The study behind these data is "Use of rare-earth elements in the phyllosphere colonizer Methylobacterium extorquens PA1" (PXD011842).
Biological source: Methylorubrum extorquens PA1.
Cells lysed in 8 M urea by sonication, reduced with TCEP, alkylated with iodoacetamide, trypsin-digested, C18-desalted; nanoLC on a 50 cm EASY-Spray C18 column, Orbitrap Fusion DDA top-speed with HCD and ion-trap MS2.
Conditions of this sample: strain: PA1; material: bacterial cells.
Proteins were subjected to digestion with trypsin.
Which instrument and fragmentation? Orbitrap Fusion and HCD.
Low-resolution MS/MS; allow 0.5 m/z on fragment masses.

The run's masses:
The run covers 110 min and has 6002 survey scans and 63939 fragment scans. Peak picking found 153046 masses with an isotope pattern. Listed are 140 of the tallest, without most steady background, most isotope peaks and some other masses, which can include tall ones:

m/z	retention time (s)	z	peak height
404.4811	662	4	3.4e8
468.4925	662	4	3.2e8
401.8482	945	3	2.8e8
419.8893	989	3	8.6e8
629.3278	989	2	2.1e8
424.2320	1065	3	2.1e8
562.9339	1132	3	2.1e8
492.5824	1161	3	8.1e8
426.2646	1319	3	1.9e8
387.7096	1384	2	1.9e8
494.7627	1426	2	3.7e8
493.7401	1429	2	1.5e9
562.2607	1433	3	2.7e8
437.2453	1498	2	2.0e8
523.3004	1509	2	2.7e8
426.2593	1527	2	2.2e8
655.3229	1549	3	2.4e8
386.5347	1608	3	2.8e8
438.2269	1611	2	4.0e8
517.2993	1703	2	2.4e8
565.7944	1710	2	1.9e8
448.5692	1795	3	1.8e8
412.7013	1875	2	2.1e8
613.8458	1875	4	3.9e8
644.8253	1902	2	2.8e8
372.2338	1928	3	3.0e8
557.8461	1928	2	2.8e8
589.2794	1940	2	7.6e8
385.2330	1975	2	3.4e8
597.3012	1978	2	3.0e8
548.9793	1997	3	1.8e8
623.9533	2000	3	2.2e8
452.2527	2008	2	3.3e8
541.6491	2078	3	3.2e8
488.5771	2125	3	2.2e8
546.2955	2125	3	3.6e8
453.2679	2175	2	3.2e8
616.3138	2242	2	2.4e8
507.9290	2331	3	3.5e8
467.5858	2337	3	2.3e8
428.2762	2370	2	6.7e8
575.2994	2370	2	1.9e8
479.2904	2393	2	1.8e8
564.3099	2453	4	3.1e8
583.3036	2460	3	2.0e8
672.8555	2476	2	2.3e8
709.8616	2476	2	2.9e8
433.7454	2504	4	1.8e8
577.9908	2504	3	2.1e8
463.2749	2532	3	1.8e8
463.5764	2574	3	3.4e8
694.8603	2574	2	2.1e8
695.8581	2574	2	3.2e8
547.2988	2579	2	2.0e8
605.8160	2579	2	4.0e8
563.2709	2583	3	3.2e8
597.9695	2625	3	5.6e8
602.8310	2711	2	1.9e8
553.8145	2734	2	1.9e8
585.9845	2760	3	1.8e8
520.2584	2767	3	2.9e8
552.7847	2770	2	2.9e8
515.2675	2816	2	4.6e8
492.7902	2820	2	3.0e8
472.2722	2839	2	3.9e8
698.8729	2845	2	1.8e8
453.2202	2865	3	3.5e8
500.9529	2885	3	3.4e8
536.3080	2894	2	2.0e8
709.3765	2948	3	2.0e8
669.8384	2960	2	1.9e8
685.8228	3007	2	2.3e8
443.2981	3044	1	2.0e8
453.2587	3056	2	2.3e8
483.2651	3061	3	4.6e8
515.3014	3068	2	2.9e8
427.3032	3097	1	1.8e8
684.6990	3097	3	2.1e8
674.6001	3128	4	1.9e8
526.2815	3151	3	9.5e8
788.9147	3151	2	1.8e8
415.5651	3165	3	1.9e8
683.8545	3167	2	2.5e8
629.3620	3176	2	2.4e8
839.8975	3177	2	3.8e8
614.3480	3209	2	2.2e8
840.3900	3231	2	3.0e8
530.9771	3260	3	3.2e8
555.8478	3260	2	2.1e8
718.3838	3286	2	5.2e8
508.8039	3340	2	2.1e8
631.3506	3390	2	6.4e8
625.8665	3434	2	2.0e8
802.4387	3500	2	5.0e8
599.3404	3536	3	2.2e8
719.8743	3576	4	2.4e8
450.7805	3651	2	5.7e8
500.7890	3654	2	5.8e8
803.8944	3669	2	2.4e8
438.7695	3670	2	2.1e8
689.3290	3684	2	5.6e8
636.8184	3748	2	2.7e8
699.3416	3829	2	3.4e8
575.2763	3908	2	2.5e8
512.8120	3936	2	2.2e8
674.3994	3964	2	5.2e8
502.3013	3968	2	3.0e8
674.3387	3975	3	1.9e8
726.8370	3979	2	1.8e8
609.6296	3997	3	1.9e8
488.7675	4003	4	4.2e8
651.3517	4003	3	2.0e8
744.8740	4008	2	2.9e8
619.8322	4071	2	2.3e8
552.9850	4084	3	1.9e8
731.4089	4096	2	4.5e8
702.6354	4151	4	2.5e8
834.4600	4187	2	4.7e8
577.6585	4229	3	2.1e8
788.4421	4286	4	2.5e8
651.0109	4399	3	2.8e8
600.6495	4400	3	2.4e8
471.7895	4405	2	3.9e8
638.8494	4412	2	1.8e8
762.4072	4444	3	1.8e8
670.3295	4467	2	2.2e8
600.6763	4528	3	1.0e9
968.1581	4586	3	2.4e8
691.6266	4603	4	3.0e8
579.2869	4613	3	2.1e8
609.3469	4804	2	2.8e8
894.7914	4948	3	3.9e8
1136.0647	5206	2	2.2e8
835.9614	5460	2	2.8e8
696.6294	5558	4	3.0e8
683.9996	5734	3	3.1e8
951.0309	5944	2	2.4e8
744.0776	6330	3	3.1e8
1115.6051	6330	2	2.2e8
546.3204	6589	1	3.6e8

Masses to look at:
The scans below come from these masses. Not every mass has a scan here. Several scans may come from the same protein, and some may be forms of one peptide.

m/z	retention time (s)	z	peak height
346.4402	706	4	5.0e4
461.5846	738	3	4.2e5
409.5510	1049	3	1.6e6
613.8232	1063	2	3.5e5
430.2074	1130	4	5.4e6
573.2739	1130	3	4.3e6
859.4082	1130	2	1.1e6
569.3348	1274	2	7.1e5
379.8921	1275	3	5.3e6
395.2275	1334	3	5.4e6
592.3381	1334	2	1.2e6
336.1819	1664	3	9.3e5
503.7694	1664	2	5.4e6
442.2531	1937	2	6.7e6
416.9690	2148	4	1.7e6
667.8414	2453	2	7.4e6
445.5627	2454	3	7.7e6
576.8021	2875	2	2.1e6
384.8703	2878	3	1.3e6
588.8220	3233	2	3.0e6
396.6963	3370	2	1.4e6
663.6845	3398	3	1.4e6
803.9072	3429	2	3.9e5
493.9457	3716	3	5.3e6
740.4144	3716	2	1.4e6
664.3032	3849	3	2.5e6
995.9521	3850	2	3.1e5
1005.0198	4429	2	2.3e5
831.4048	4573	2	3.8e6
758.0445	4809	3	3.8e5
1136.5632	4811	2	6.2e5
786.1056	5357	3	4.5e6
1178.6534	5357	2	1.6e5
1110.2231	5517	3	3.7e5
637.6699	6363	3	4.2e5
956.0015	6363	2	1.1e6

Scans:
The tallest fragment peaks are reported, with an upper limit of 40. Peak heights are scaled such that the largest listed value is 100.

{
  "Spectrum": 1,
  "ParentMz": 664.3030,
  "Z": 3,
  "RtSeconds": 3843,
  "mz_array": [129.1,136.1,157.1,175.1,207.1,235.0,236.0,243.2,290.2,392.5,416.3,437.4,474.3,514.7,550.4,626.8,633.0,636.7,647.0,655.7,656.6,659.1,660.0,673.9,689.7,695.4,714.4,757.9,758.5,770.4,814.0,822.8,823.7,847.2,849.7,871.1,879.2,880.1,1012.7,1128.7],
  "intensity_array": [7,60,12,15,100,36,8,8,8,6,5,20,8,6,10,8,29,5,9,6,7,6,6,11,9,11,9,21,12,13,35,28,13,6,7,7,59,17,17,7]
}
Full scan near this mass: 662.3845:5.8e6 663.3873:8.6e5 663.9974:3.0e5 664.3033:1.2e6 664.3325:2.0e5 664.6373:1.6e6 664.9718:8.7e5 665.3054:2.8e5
Explained peaks: 175.1 [y1] | 290.2 [y2] | 437.4 [y3] | 550.4 [y4] | 849.7 [y7] | 1012.7 [y8] | 633.0 [y10^2] | 714.4 [y11^2] | 757.9 [y12^2] | 822.8 [y13^2] | 879.2 [y14^2] | 235.0 [b2] | 157.1 [y1-18] | 207.1 [a2] | 136.1 [immonium Y]
Possible sequences:
1) AYLESYHDYGQNLFDR - 0.99
Protein: PrkA family serine protein kinase (BK022_07615, A0A1S1P685, Methylorubrum extorquens)

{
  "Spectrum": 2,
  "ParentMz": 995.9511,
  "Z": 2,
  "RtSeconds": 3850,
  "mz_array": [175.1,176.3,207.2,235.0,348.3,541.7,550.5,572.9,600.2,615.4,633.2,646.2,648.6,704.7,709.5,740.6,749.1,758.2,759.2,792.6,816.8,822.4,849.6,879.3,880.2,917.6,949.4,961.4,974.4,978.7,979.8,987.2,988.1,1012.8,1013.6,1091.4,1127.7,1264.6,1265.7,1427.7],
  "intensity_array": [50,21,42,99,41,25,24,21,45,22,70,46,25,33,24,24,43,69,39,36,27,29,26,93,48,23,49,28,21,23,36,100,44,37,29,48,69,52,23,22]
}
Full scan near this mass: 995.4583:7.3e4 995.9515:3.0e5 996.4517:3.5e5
Same neutral mass as scan 1, in a different charge state and at about the same time. Recurring here: scan 1's y1, y4, y7, y8, y10^2, y12^2, y13^2 and y14^2.
Explained peaks: 175.1 [y1] | 550.5 [y4] | 792.6 [y6] | 849.6 [y7] | 1012.8 [y8] | 1127.7 [y9] | 1264.6 [y10] | 633.2 [y10^2] | 1427.7 [y11] | 758.2 [y12^2] | 822.4 [y13^2] | 879.3 [y14^2] | 235.0 [b2] | 348.3 [b3] | 709.5 [b6-18] | 961.4 [b8-18] | 207.2 [a2] | 987.2 [parent-18^2] | 1013.6 [y8 13C] | 1265.7 [y10 13C]
Possible sequences:
1) AYLESYHDYGQNLFDR - 0.99
Protein: PrkA family serine protein kinase (BK022_07615, A0A1S1P685, Methylorubrum extorquens)

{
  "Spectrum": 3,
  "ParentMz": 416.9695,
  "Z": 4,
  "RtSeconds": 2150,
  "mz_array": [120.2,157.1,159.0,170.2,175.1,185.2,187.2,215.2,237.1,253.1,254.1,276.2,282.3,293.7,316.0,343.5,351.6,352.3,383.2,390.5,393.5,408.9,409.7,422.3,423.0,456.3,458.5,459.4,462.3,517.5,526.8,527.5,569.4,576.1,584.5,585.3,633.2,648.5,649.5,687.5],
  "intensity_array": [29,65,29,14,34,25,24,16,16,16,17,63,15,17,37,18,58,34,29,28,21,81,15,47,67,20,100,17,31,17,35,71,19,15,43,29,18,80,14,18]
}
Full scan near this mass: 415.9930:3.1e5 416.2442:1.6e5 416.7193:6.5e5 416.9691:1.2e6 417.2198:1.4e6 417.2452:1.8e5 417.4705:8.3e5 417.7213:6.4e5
Explained peaks: 175.1 [y1] | 293.7 [y5^2] | 343.5 [y6^2] | 408.9 [y7^2] | 458.5 [y8^2] | 526.8 [y9^2] | 351.6 [y9^3] | 584.5 [y10^2] | 633.2 [y11^2] | 422.3 [y11^3] | 187.2 [b2] | 157.1 [y1-18] | 383.2 [b4-18] | 159.0 [a2]
Possible sequences:
1) EGLTPDHVMVSPARR - 0.99
Protein: Phosphoglycerate mutase (TK0001_0671, A0A2N9AIZ5, Methylorubrum extorquens)

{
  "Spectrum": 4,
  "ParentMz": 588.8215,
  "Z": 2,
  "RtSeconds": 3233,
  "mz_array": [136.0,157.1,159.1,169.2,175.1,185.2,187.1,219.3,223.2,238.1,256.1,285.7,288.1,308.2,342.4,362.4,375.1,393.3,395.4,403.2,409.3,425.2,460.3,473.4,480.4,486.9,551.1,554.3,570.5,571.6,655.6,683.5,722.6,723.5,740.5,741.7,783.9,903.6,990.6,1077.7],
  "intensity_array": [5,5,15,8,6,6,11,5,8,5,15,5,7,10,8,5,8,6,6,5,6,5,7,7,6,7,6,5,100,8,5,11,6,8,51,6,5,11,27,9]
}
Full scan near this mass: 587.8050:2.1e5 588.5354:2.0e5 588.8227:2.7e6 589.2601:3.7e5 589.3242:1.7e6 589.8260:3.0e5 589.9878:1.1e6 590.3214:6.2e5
Explained peaks: 175.1 [y1] | 473.4 [y4] | 570.5 [y5] | 285.7 [y5^2] | 683.5 [y6] | 342.4 [y6^2] | 740.5 [y7] | 903.6 [y8] | 990.6 [y9] | 1077.7 [y10] | 187.1 [b2] | 723.5 [y7-17] | 486.9 [y9-18^2] | 169.2 [b2-18] | 256.1 [b3-18] | 159.1 [a2] | 409.3 [a4] | 571.6 [y5 13C] | 741.7 [y7 13C]
Possible sequences:
1) VSSYGLPNALR - 0.99
Protein: Histidinol-phosphate aminotransferase (hisC, A0AAX3WN90, Methylorubrum extorquens)

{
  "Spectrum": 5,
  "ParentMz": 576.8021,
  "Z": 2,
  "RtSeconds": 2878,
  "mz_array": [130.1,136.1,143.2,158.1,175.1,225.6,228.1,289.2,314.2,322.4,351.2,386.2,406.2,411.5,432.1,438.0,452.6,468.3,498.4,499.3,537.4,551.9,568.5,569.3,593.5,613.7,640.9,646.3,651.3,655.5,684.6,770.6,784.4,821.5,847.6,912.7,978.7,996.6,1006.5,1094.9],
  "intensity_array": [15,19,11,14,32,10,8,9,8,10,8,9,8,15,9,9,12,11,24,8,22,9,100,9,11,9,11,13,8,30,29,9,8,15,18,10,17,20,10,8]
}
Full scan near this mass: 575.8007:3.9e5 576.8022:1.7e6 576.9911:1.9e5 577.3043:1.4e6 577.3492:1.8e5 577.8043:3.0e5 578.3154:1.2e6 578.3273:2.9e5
Explained peaks: 175.1 [y1] | 655.5 [y4] | 784.4 [y5] | 996.6 [y7] | 498.4 [b4] | 684.6 [b5] | 847.6 [b6] | 978.7 [b7] | 289.2 [y2-17] | 351.2 [b3-18] | 136.1 [immonium Y] | 499.3 [b4 13C]
Possible sequences:
1) RLVEWYMR - 0.99
Protein: PrkA family serine protein kinase (BK022_07615, A0A1S1P685, Methylorubrum extorquens)

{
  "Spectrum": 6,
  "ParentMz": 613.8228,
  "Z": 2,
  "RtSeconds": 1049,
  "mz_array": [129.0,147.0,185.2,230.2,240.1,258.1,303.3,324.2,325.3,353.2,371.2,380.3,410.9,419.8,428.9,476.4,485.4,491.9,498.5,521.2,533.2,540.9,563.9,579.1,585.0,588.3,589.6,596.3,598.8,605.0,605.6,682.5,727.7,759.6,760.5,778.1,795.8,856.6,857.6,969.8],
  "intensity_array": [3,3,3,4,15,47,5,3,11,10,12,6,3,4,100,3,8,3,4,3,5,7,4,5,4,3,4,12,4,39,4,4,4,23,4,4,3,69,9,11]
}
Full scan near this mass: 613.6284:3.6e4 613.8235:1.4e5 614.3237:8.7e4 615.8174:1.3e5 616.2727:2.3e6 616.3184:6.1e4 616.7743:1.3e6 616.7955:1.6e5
Explained peaks: 303.3 [y2] | 533.2 [y4] | 759.6 [y6] | 380.3 [y6^2] | 856.6 [y7] | 428.9 [y7^2] | 969.8 [y8] | 485.4 [y8^2] | 258.1 [b2] | 371.2 [b3] | 240.1 [b2-18] | 353.2 [b3-18] | 230.2 [a2] | 605.0 [parent-18^2] | 760.5 [y6 13C] | 857.6 [y7 13C]
Possible sequences:
1) EQLPPETEKR - 0.99
Protein: PrkA family serine protein kinase (BK022_07615, A0A1S1P685, Methylorubrum extorquens)

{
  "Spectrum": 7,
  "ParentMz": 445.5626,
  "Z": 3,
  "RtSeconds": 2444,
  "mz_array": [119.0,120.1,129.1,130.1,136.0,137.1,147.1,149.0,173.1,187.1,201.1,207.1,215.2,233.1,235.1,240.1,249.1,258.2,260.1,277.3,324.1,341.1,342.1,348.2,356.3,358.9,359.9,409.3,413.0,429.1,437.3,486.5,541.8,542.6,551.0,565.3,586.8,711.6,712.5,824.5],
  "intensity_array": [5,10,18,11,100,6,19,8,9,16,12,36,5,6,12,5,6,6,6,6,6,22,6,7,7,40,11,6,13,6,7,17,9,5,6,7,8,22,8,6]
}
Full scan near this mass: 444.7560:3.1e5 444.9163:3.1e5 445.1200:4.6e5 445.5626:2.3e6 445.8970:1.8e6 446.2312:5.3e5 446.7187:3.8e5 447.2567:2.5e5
Explained peaks: 147.1 [y1] | 711.6 [y6] | 356.3 [y6^2] | 824.5 [y7] | 413.0 [y7^2] | 486.5 [y8^2] | 551.0 [y9^2] | 235.1 [b2] | 341.1 [b6^2] | 129.1 [y1-18] | 258.2 [y2-17] | 541.8 [y9-18^2] | 207.1 [a2] | 120.1 [immonium F] | 136.0 [immonium Y] | 712.5 [y6 13C]
Possible sequences:
1) YAEFIGHEIQK - 0.99
Protein: PrkA family serine protein kinase (BK022_07615, A0A1S1P685, Methylorubrum extorquens)

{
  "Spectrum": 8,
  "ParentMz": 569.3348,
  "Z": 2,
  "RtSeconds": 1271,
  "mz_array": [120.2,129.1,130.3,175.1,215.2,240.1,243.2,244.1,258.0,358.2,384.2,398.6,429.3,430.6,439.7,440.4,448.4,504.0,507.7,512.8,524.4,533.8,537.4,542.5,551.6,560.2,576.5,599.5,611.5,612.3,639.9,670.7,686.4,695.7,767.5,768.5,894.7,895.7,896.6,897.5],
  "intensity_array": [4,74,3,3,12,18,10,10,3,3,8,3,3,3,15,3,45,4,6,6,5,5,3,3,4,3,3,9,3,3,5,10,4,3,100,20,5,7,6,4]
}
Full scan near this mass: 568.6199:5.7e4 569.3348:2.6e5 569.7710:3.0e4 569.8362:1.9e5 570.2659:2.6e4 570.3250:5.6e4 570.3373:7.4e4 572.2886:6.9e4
Explained peaks: 358.2 [y3] | 429.3 [y4] | 542.5 [y5] | 599.5 [y6] | 670.7 [y7] | 767.5 [y8] | 895.7 [y9] | 448.4 [y9^2] | 243.2 [b2] | 894.7 [b9] | 129.1 [y1-18] | 524.4 [y5-18] | 215.2 [a2] | 440.4 [a4] | 768.5 [y8 13C]
Possible sequences:
1) IEKPAGIANPK - 0.99
Protein: PrkA family serine protein kinase (BK022_07615, A0A1S1P685, Methylorubrum extorquens)

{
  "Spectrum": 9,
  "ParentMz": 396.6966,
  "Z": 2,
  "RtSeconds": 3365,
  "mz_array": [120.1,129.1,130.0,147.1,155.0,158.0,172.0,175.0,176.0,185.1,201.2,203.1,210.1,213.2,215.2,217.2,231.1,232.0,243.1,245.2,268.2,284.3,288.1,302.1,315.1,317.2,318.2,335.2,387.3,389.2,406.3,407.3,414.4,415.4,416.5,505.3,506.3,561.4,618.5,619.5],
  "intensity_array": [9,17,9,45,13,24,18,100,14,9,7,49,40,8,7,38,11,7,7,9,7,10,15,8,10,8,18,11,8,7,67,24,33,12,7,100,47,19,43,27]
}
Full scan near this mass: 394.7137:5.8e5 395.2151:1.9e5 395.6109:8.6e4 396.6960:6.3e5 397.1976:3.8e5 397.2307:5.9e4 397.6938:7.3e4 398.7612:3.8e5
Explained peaks: none
Possible sequences: none found

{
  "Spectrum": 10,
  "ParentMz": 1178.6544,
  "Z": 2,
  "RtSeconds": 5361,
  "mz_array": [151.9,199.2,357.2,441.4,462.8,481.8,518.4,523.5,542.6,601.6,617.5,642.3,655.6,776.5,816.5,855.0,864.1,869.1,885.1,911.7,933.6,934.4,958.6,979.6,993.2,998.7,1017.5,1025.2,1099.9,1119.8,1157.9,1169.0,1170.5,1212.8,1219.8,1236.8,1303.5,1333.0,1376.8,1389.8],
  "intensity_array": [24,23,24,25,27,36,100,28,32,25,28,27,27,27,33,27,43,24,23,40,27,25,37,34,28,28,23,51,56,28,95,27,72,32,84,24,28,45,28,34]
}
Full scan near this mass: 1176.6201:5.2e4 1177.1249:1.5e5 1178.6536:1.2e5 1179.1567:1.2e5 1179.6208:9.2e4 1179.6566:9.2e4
Explained peaks: 911.7 [y9] | 1219.8 [y12] | 1333.0 [y13] | 1099.9 [y22^2] | 601.6 [y12-18^2] | 1119.8 [b12-18]
Possible sequences:
1) SAPAEAATLLVIGHNPGLGDLALR - 0.90
Protein: Phosphoglycerate mutase (TK0001_0671, A0A2N9AIZ5, Methylorubrum extorquens)

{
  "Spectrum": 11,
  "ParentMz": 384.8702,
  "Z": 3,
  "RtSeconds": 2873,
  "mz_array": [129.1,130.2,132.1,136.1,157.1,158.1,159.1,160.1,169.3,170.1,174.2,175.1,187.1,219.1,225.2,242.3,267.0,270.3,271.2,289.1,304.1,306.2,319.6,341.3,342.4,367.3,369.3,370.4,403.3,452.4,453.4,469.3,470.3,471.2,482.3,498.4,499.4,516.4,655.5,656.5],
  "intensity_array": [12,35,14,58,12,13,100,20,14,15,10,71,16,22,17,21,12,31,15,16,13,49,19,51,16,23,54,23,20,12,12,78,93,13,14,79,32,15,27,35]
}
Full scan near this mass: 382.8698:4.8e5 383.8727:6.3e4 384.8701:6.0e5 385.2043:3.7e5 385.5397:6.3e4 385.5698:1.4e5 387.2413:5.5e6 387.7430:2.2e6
Explained peaks: 175.1 [y1] | 306.2 [y2] | 469.3 [y3] | 270.3 [b2] | 369.3 [b3] | 498.4 [b4] | 157.1 [y1-18] | 129.1 [a1] | 242.3 [a2] | 341.3 [a3] | 136.1 [immonium Y] | 159.1 [immonium W] | 499.4 [b4 13C]
Possible sequences:
1) RLVEWYMR - 0.99
Protein: PrkA family serine protein kinase (BK022_07615, A0A1S1P685, Methylorubrum extorquens)

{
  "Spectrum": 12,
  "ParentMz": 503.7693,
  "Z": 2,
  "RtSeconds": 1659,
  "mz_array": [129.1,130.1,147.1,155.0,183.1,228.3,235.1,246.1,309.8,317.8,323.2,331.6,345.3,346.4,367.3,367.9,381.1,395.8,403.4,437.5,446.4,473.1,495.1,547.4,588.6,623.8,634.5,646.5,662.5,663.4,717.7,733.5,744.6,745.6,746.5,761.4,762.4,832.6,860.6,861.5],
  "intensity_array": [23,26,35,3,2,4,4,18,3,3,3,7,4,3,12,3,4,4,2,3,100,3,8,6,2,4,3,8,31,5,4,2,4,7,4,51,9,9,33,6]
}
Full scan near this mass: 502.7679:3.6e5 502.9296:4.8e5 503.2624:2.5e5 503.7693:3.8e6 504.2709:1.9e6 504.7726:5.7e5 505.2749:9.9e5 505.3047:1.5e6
Explained peaks: 147.1 [y1] | 246.1 [y2] | 345.3 [y3] | 588.6 [y5] | 744.6 [y6] | 446.4 [y7^2] | 662.5 [b5] | 761.4 [b6] | 860.6 [b7] | 129.1 [y1-18] | 130.1 [y1-17] | 228.3 [y2-18] | 235.1 [a2] | 832.6 [a7] | 663.4 [b5 13C] | 762.4 [b6 13C] | 861.5 [b7 13C]
Possible sequences:
1) DFRNEVVK - 0.99
Protein: PrkA family serine protein kinase (BK022_07615, A0A1S1P685, Methylorubrum extorquens)

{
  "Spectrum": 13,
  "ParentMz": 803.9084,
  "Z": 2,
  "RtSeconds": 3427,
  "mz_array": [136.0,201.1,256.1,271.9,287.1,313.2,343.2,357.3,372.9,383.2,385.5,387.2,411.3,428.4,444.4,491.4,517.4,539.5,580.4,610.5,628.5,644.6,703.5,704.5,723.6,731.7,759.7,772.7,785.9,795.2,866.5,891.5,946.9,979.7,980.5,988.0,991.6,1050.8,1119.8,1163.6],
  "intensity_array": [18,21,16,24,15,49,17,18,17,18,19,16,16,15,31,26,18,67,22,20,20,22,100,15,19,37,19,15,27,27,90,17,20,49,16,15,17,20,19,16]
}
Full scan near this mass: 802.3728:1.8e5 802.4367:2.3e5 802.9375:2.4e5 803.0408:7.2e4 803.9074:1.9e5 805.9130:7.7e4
Explained peaks: 491.4 [y5] | 703.5 [y7] | 866.5 [y8] | 979.7 [y9] | 1050.8 [y10] | 1163.6 [y11] | 201.1 [b2] | 343.2 [b4] | 444.4 [b5] | 628.5 [b7] | 759.7 [y15-18^2] | 539.5 [b6-18] | 610.5 [b7-18] | 723.6 [b8-18] | 795.2 [parent-18^2] | 136.0 [immonium Y] | 704.5 [y7 13C]
Possible sequences:
1) AEAATLALYPDGSATR - 0.99
Protein: Histidinol-phosphate aminotransferase (hisC, A0AAX3WN90, Methylorubrum extorquens)

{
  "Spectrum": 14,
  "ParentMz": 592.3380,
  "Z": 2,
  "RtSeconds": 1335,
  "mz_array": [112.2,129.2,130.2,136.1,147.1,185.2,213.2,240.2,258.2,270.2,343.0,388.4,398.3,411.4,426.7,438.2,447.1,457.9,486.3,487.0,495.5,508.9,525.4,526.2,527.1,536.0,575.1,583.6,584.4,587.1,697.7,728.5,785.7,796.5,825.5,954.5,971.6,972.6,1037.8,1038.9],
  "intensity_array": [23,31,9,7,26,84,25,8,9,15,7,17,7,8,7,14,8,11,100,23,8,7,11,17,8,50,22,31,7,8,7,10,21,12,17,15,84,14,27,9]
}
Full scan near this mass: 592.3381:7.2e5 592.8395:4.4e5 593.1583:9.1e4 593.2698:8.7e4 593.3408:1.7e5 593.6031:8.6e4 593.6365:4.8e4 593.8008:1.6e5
Explained peaks: 147.1 [y1] | 388.4 [y3] | 728.5 [y6] | 785.7 [y7] | 457.9 [y8^2] | 971.6 [y9] | 486.3 [y9^2] | 536.0 [y10^2] | 213.2 [b2] | 270.2 [b3] | 796.5 [b8] | 1037.8 [b10] | 129.2 [y1-18] | 258.2 [y2-17] | 438.2 [b5-18] | 185.2 [a2] | 525.4 [a6] | 583.6 [parent-18^2] | 972.6 [y9 13C] | 1038.9 [b10 13C]
Possible sequences:
1) LVGEGPKDLQK - 0.99
Protein: Phosphoglycerate mutase (TK0001_0671, A0A2N9AIZ5, Methylorubrum extorquens)

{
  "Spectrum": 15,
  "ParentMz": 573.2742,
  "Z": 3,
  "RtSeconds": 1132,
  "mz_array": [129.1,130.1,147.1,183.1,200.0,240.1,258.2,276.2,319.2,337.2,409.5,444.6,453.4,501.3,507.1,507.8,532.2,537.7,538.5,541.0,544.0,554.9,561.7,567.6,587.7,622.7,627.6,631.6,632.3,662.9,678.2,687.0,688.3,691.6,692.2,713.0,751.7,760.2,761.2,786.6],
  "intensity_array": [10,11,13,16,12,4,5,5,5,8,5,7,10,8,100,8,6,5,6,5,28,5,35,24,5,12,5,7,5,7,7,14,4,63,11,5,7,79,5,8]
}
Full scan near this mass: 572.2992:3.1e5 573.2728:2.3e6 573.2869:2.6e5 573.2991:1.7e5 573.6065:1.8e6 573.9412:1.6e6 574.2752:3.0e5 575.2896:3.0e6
Explained peaks: 147.1 [y1] | 276.2 [y2] | 662.9 [y11^2] | 691.6 [y12^2] | 760.2 [y13^2] | 507.1 [y13^3] | 200.0 [b2] | 337.2 [b3] | 453.4 [b9^2] | 786.6 [b14^2] | 129.1 [y1-18] | 130.1 [y1-17] | 183.1 [b2-17] | 319.2 [b3-18] | 567.6 [parent-18^3]
Possible sequences:
1) AQHGGRNPSWTSYEK - 0.99
Protein: PrkA family serine protein kinase (BK022_07615, A0A1S1P685, Methylorubrum extorquens)

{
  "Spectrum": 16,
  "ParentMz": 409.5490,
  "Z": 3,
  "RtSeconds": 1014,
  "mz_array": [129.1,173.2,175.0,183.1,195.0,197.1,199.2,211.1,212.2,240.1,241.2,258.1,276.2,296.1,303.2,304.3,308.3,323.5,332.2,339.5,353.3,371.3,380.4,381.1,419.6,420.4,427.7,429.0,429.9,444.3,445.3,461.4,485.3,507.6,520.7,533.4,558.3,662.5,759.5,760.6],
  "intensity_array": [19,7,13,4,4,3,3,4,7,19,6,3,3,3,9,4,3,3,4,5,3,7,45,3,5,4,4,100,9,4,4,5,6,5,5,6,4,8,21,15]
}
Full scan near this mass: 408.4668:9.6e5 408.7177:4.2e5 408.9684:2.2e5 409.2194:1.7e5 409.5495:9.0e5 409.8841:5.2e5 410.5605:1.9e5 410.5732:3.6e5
Same neutral mass as scan 6, at another charge. Recurring here: that scan's b2, y2, y4, y6, y6^2, y7^2 and y8^2.
Explained peaks: 175.0 [y1] | 303.2 [y2] | 533.4 [y4] | 662.5 [y5] | 759.5 [y6] | 380.4 [y6^2] | 429.0 [y7^2] | 485.3 [y8^2] | 258.1 [b2] | 240.1 [b2-18] | 353.3 [b3-18]
Possible sequences:
1) EQLPPETEKR - 0.99
Protein: PrkA family serine protein kinase (BK022_07615, A0A1S1P685, Methylorubrum extorquens)

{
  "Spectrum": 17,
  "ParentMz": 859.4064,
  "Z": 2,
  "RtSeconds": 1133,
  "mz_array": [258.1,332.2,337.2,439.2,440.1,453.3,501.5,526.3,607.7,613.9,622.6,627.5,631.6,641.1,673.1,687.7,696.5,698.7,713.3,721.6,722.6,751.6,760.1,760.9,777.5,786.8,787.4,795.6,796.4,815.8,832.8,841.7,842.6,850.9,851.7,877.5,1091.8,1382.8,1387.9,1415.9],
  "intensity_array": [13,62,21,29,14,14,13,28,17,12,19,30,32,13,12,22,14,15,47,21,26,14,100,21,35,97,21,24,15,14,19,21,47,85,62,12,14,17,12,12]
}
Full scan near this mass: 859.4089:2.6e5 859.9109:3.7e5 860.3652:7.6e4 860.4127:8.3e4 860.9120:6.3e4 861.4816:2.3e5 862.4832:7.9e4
The same neutral mass as scan 15, in a different charge state and at about the same time. Recurring here: scan 15's b3, b9^2, b14^2 and y13^2.
Explained peaks: 439.2 [y3] | 526.3 [y4] | 627.5 [y5] | 760.1 [y13^2] | 337.2 [b3] | 721.6 [b7] | 453.3 [b9^2] | 1091.8 [b10] | 786.8 [b14^2] | 258.1 [y2-18] | 795.6 [y6-18] | 877.5 [a9] | 850.9 [parent-18^2]
Possible sequences:
1) AQHGGRNPSWTSYEK - 0.99
Protein: PrkA family serine protein kinase (BK022_07615, A0A1S1P685, Methylorubrum extorquens)

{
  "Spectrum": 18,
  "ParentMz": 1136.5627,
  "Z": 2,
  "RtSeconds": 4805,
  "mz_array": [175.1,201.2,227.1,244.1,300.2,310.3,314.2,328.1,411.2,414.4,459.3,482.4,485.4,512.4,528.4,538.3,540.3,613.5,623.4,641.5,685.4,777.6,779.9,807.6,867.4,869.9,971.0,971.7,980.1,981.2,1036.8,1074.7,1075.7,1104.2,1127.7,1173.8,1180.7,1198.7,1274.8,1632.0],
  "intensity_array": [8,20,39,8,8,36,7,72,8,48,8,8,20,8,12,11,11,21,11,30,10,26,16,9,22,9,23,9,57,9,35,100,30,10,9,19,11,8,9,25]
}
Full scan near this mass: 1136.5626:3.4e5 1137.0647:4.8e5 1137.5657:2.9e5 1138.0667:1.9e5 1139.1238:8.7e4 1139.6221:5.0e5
Explained peaks: 175.1 [y1] | 414.4 [y4] | 485.4 [y5] | 777.6 [y7] | 1074.7 [y10] | 1173.8 [y11] | 1274.8 [y12] | 1632.0 [y15] | 867.4 [y16^2] | 980.1 [y18^2] | 1036.8 [y19^2] | 201.2 [b2] | 314.2 [b3] | 411.2 [b4] | 540.3 [b5] | 641.5 [b6] | 1198.7 [b11] | 300.2 [y3-17] | 807.6 [y15-18^2] | 971.0 [y18-18^2] | 623.4 [b6-18] | 1180.7 [b11-18] | 512.4 [a5] | 613.5 [a6] | 1127.7 [parent-18^2] | 1075.7 [y10 13C]
Possible sequences:
1) AELPETPMETVPSIYEAPAAR - 0.99
Protein: Phosphoglycerate mutase (TK0001_0671, A0A2N9AIZ5, Methylorubrum extorquens)

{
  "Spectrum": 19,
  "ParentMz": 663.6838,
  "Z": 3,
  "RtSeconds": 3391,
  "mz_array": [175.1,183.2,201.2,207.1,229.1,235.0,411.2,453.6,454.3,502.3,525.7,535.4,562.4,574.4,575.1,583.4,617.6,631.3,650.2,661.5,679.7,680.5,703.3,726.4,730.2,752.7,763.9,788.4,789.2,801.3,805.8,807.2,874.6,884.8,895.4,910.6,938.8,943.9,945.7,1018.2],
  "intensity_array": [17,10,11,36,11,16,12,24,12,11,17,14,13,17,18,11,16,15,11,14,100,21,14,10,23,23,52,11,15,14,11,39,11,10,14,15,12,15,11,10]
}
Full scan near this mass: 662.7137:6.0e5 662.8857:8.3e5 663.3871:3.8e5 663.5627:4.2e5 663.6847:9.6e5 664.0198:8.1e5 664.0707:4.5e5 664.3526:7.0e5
Explained peaks: 175.1 [y1] | 574.4 [y11^2] | 631.3 [y12^2] | 679.7 [y13^2] | 730.2 [y14^2] | 895.4 [y17^2] | 938.8 [y18^2] | 201.2 [b2] | 583.4 [y5-18] | 183.2 [b2-18] | 807.2 [b16-18^2] | 453.6 [y13^3 or y8^2]
Possible sequences:
1) LSSNETPLGPSPHAIEALR - 0.90
Protein: Histidinol-phosphate aminotransferase (hisC, A0AAX3WN90, Methylorubrum extorquens)

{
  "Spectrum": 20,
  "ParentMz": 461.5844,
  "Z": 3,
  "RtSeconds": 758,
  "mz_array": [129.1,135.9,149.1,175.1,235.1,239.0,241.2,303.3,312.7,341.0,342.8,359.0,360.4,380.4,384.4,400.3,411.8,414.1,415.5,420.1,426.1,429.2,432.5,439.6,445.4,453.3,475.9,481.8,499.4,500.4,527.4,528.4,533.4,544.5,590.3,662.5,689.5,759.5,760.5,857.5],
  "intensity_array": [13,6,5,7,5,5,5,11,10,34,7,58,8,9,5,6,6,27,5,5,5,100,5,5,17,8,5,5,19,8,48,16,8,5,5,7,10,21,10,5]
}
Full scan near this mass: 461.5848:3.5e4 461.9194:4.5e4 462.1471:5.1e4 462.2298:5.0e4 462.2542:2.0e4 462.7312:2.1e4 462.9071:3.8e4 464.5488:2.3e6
Against scan 6, this peptide measures about 156.10 Da heavier. The peaks in common include scan 6's y2, y4, y6, y6^2 and y7^2. Moved by the same mass: scan 6's b3 to 527.4 (b4 here).
Explained peaks: 175.1 [y1] | 303.3 [y2] | 533.4 [y4] | 662.5 [y5] | 759.5 [y6] | 380.4 [y6^2] | 429.2 [y7^2] | 527.4 [b4] | 312.7 [b5^2] | 426.1 [b7^2] | 129.1 [a1] | 499.4 [a4] | 528.4 [b4 13C] | 760.5 [y6 13C]
Possible sequences:
1) REQLPPETEKR - 0.99
Protein: PrkA family serine protein kinase (BK022_07615, A0A1S1P685, Methylorubrum extorquens)

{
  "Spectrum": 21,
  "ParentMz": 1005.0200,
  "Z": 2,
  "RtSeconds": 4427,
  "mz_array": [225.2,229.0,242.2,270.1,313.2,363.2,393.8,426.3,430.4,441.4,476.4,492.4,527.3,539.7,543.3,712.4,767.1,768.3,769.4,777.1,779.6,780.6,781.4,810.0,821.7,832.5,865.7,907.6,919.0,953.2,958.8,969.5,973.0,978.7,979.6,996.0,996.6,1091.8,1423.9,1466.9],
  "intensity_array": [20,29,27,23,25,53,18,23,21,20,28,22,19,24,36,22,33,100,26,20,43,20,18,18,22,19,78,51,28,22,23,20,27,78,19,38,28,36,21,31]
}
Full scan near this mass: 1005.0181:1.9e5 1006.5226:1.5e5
Explained peaks: 363.2 [y3] | 476.4 [y4] | 779.6 [y7] | 907.6 [y8] | 978.7 [y9] | 1091.8 [y10] | 1466.9 [y13] | 242.2 [b2] | 543.3 [b5] | 225.2 [b2-17] | 426.3 [b4-18] | 996.0 [parent-18^2] | 780.6 [y7 13C] | 979.6 [y9 13C]
Possible sequences:
1) IQSDVNNFIAQTTTLSTR - 0.90
Protein: ABC transporter (BK022_20725, A0A1S1P1V5, Methylorubrum extorquens)

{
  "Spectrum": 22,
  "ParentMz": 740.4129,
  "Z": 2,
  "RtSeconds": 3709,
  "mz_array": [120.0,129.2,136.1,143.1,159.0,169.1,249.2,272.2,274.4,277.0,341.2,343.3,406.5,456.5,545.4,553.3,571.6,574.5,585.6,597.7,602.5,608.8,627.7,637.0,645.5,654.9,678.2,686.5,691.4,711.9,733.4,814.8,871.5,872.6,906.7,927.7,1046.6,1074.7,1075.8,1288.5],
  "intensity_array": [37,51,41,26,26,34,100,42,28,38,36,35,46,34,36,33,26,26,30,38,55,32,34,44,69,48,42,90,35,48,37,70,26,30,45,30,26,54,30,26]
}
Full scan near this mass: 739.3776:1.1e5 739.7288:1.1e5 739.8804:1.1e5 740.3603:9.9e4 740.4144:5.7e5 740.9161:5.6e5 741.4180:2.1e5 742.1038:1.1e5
Explained peaks: 272.2 [y2] | 343.3 [y3] | 456.5 [y4] | 585.6 [y5] | 686.5 [y6] | 814.8 [y7] | 927.7 [y8] | 1074.7 [y9] | 602.5 [y10^2] | 277.0 [b2] | 406.5 [b3] | 553.3 [b4] | 249.2 [a2] | 120.0 [immonium F] | 1075.8 [y9 13C]
Possible sequences:
1) YIEFIKTELAPR - 0.99
Protein: PrkA family serine protein kinase (BK022_07615, A0A1S1P685, Methylorubrum extorquens)

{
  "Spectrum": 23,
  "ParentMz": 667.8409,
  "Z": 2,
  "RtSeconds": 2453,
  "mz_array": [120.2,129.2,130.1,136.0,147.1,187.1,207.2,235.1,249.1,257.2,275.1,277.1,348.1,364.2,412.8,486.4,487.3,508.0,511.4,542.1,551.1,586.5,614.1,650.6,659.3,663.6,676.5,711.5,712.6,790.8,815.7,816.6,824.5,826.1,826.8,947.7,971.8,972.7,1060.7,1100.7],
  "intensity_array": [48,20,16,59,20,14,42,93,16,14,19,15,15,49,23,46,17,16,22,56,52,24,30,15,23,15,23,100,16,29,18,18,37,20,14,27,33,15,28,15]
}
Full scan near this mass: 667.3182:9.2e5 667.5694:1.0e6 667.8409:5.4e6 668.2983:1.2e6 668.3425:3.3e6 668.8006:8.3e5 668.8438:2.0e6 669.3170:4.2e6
Same neutral mass as scan 7, in a different charge state and at about the same time. Shared peaks include that scan's b2, y1, y6, y7, y7^2, y8^2 and y9^2.
Explained peaks: 147.1 [y1] | 275.1 [y2] | 711.5 [y6] | 824.5 [y7] | 412.8 [y7^2] | 971.8 [y8] | 486.4 [y8^2] | 1100.7 [y9] | 551.1 [y9^2] | 586.5 [y10^2] | 235.1 [b2] | 364.2 [b3] | 511.4 [b4] | 947.7 [b8] | 1060.7 [b9] | 129.2 [y1-18] | 257.2 [y2-18] | 542.1 [y9-18^2] | 207.2 [a2] | 120.2 [immonium F] | 712.6 [y6 13C] | 972.7 [y8 13C]
Possible sequences:
1) YAEFIGHEIQK - 0.99
Protein: PrkA family serine protein kinase (BK022_07615, A0A1S1P685, Methylorubrum extorquens)

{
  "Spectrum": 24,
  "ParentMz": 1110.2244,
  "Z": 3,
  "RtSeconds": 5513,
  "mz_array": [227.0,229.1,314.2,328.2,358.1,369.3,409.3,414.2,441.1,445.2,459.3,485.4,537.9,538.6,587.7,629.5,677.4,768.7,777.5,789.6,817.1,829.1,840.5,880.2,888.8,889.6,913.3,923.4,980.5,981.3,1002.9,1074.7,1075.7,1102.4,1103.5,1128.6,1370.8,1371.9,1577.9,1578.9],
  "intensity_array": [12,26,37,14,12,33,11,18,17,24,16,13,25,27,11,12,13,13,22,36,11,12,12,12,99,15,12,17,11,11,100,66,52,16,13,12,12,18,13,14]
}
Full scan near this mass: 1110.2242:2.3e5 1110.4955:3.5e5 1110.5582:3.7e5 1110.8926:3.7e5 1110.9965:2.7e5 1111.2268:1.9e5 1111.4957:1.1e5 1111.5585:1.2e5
Against scan 18, this peptide measures about 1056.54 Da heavier. Shared peaks include scan 18's y4, y5, y7 and y10. Moved by the same mass: that scan's b3 to 1370.8 (b12 here).
Explained peaks: 414.2 [y4] | 485.4 [y5] | 777.5 [y7] | 1074.7 [y10] | 537.9 [y10^2] | 587.7 [y11^2] | 1128.6 [b10] | 1370.8 [b12] | 1577.9 [b29^2] | 229.1 [y2-17] | 1578.9 [b14-18] | 840.5 [b15-18^2] | 629.5 [b11^2 or b5-17] | 1075.7 [y10 13C]
Possible sequences:
1) TQETWAALRAELPETPMETVPSIYEAPAAR - 0.90
Protein: Phosphoglycerate mutase (TK0001_0671, A0A2N9AIZ5, Methylorubrum extorquens)

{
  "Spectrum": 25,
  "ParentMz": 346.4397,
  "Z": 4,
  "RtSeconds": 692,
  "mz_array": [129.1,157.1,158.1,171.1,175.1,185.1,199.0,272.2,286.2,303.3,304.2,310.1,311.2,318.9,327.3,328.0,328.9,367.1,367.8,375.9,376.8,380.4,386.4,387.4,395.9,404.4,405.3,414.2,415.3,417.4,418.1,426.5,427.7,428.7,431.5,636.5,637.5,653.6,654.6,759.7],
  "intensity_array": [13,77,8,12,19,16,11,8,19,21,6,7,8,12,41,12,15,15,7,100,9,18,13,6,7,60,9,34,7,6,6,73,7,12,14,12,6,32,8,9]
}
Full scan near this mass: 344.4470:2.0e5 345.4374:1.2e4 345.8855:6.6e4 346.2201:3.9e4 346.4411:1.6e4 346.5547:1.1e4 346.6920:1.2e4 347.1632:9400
Same neutral mass as scan 20, at another charge. The peaks in common include that scan's y1, y2, y6^2 and y7^2.
Explained peaks: 175.1 [y1] | 303.3 [y2] | 380.4 [y6^2] | 428.7 [y7^2] | 286.2 [b2] | 414.2 [b3] | 157.1 [y1-18] | 129.1 [a1]
Possible sequences:
1) REQLPPETEKR - 0.98
Protein: PrkA family serine protein kinase (BK022_07615, A0A1S1P685, Methylorubrum extorquens)

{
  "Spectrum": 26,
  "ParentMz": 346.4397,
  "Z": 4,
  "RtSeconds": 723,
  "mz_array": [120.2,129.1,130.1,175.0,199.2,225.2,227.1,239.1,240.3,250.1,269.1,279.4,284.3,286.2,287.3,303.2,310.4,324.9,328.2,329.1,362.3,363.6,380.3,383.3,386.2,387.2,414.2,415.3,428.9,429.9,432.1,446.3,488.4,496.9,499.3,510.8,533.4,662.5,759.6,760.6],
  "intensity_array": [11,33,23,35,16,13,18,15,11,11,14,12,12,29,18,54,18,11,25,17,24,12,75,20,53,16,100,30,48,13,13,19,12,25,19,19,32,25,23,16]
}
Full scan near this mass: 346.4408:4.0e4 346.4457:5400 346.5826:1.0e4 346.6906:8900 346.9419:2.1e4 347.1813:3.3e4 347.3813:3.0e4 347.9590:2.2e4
Same precursor as scan 25. Recurring here: that scan's b3, y1, y2, y6^2 and y7^2.
Explained peaks: 175.0 [y1] | 303.2 [y2] | 432.1 [y3] | 533.4 [y4] | 662.5 [y5] | 380.3 [y6^2] | 428.9 [y7^2] | 414.2 [b3] | 269.1 [b2-17] | 129.1 [a1] | 386.2 [a3] | 499.3 [a4] | 415.3 [b3 13C]
Possible sequences:
1) REQLPPETEKR - 0.99
Protein: PrkA family serine protein kinase (BK022_07615, A0A1S1P685, Methylorubrum extorquens)

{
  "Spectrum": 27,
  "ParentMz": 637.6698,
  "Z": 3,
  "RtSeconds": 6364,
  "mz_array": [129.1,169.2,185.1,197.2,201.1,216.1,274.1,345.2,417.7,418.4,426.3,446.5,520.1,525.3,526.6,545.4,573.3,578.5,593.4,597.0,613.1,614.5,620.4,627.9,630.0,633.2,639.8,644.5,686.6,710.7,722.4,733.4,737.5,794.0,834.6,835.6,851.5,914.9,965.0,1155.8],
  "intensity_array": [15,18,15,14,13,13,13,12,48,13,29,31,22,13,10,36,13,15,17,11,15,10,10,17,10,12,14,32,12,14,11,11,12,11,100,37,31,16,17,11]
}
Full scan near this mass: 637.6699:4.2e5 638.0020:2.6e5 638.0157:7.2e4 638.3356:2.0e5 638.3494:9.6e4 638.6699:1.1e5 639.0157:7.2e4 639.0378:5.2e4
Explained peaks: 525.3 [y5] | 834.6 [y8] | 417.7 [y8^2] | 593.4 [b5] | 722.4 [b6] | 851.5 [b7] | 216.1 [y2-18] | 620.4 [y6-18] | 737.5 [y7 or b13^2] | 835.6 [y8 13C]
Possible sequences:
1) MFSQVEELLPVISFGSK - 0.90
Protein: PrkA family serine protein kinase (BK022_07615, A0A1S1P685, Methylorubrum extorquens)

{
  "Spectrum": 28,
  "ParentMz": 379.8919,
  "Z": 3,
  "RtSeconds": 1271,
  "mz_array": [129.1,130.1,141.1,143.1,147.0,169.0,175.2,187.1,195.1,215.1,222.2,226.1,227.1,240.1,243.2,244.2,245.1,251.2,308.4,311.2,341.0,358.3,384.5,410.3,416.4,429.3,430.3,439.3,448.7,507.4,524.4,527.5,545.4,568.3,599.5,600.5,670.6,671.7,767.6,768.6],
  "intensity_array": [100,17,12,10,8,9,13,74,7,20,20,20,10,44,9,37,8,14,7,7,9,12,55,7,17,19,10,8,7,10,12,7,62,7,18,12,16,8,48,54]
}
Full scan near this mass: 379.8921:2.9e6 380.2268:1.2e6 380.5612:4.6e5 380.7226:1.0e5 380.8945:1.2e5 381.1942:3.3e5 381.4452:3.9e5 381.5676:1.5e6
Same neutral mass as scan 8, in a different charge state and at about the same time. Shared peaks include scan 8's b2, y3, y4, y6, y7, y8 and y9^2.
Explained peaks: 147.0 [y1] | 244.2 [y2] | 358.3 [y3] | 429.3 [y4] | 599.5 [y6] | 670.6 [y7] | 767.6 [y8] | 384.5 [y8^2] | 448.7 [y9^2] | 243.2 [b2] | 129.1 [y1-18] | 671.7 [y7 13C]
Possible sequences:
1) IEKPAGIANPK - 0.99
Protein: PrkA family serine protein kinase (BK022_07615, A0A1S1P685, Methylorubrum extorquens)

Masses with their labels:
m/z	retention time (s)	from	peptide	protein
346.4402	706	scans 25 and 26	REQLPPETEKR	PrkA family serine protein kinase (A0A1S1P685)
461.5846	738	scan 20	REQLPPETEKR	PrkA family serine protein kinase (A0A1S1P685)
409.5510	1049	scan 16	EQLPPETEKR	PrkA family serine protein kinase (A0A1S1P685)
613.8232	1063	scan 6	EQLPPETEKR	PrkA family serine protein kinase (A0A1S1P685)
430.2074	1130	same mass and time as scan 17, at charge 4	AQHGGRNPSWTSYEK	PrkA family serine protein kinase (A0A1S1P685)
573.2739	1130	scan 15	AQHGGRNPSWTSYEK	PrkA family serine protein kinase (A0A1S1P685)
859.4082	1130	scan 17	AQHGGRNPSWTSYEK	PrkA family serine protein kinase (A0A1S1P685)
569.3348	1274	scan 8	IEKPAGIANPK	PrkA family serine protein kinase (A0A1S1P685)
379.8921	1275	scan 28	IEKPAGIANPK	PrkA family serine protein kinase (A0A1S1P685)
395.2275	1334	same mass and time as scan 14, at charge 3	LVGEGPKDLQK	Phosphoglycerate mutase (A0A2N9AIZ5)
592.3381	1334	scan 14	LVGEGPKDLQK	Phosphoglycerate mutase (A0A2N9AIZ5)
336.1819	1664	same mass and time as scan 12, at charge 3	DFRNEVVK	PrkA family serine protein kinase (A0A1S1P685)
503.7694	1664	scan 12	DFRNEVVK	PrkA family serine protein kinase (A0A1S1P685)
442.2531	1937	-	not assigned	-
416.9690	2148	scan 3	EGLTPDHVMVSPARR	Phosphoglycerate mutase (A0A2N9AIZ5)
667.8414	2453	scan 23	YAEFIGHEIQK	PrkA family serine protein kinase (A0A1S1P685)
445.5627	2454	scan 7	YAEFIGHEIQK	PrkA family serine protein kinase (A0A1S1P685)
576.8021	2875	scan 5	RLVEWYMR	PrkA family serine protein kinase (A0A1S1P685)
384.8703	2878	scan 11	RLVEWYMR	PrkA family serine protein kinase (A0A1S1P685)
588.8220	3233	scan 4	VSSYGLPNALR	hisC
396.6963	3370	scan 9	not assigned	-
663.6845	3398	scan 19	LSSNETPLGPSPHAIEALR	hisC
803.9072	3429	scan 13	AEAATLALYPDGSATR	hisC
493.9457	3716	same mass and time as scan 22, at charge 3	YIEFIKTELAPR	PrkA family serine protein kinase (A0A1S1P685)
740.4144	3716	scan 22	YIEFIKTELAPR	PrkA family serine protein kinase (A0A1S1P685)
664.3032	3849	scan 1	AYLESYHDYGQNLFDR	PrkA family serine protein kinase (A0A1S1P685)
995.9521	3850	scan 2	AYLESYHDYGQNLFDR	PrkA family serine protein kinase (A0A1S1P685)
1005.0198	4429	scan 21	IQSDVNNFIAQTTTLSTR	ABC transporter (A0A1S1P1V5)
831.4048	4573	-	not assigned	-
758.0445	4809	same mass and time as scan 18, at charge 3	AELPETPMETVPSIYEAPAAR	Phosphoglycerate mutase (A0A2N9AIZ5)
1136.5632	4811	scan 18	AELPETPMETVPSIYEAPAAR	Phosphoglycerate mutase (A0A2N9AIZ5)
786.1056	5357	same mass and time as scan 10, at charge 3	SAPAEAATLLVIGHNPGLGDLALR	Phosphoglycerate mutase (A0A2N9AIZ5)
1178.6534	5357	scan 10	SAPAEAATLLVIGHNPGLGDLALR	Phosphoglycerate mutase (A0A2N9AIZ5)
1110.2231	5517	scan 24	TQETWAALRAELPETPMETVPSIYEAPAAR	Phosphoglycerate mutase (A0A2N9AIZ5)
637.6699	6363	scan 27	MFSQVEELLPVISFGSK	PrkA family serine protein kinase (A0A1S1P685)
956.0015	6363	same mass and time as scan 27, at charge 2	MFSQVEELLPVISFGSK	PrkA family serine protein kinase (A0A1S1P685)

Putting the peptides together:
- Scans 1, 2, 5, 6, 7, 8, 11, 12, 15, 16, 17, 20, 22, 23, 25, 26, 27 and 28: 10 peptides of PrkA family serine protein kinase (BK022_07615, A0A1S1P685, Methylorubrum extorquens). These scans cover residues 462-511, 546-564, 571-585, 594-610 and 638-645 of its 650 residues.
- Scans 3, 10, 14, 18 and 24: 5 peptides of Phosphoglycerate mutase (TK0001_0671, A0A2N9AIZ5, Methylorubrum extorquens). These scans cover residues 44-88 and 95-129 of its 176 residues.
- Scans 4, 13 and 19: 3 peptides of Histidinol-phosphate aminotransferase (hisC, A0AAX3WN90, Methylorubrum extorquens). These scans cover residues 38-72 and 337-347 of its 372 residues.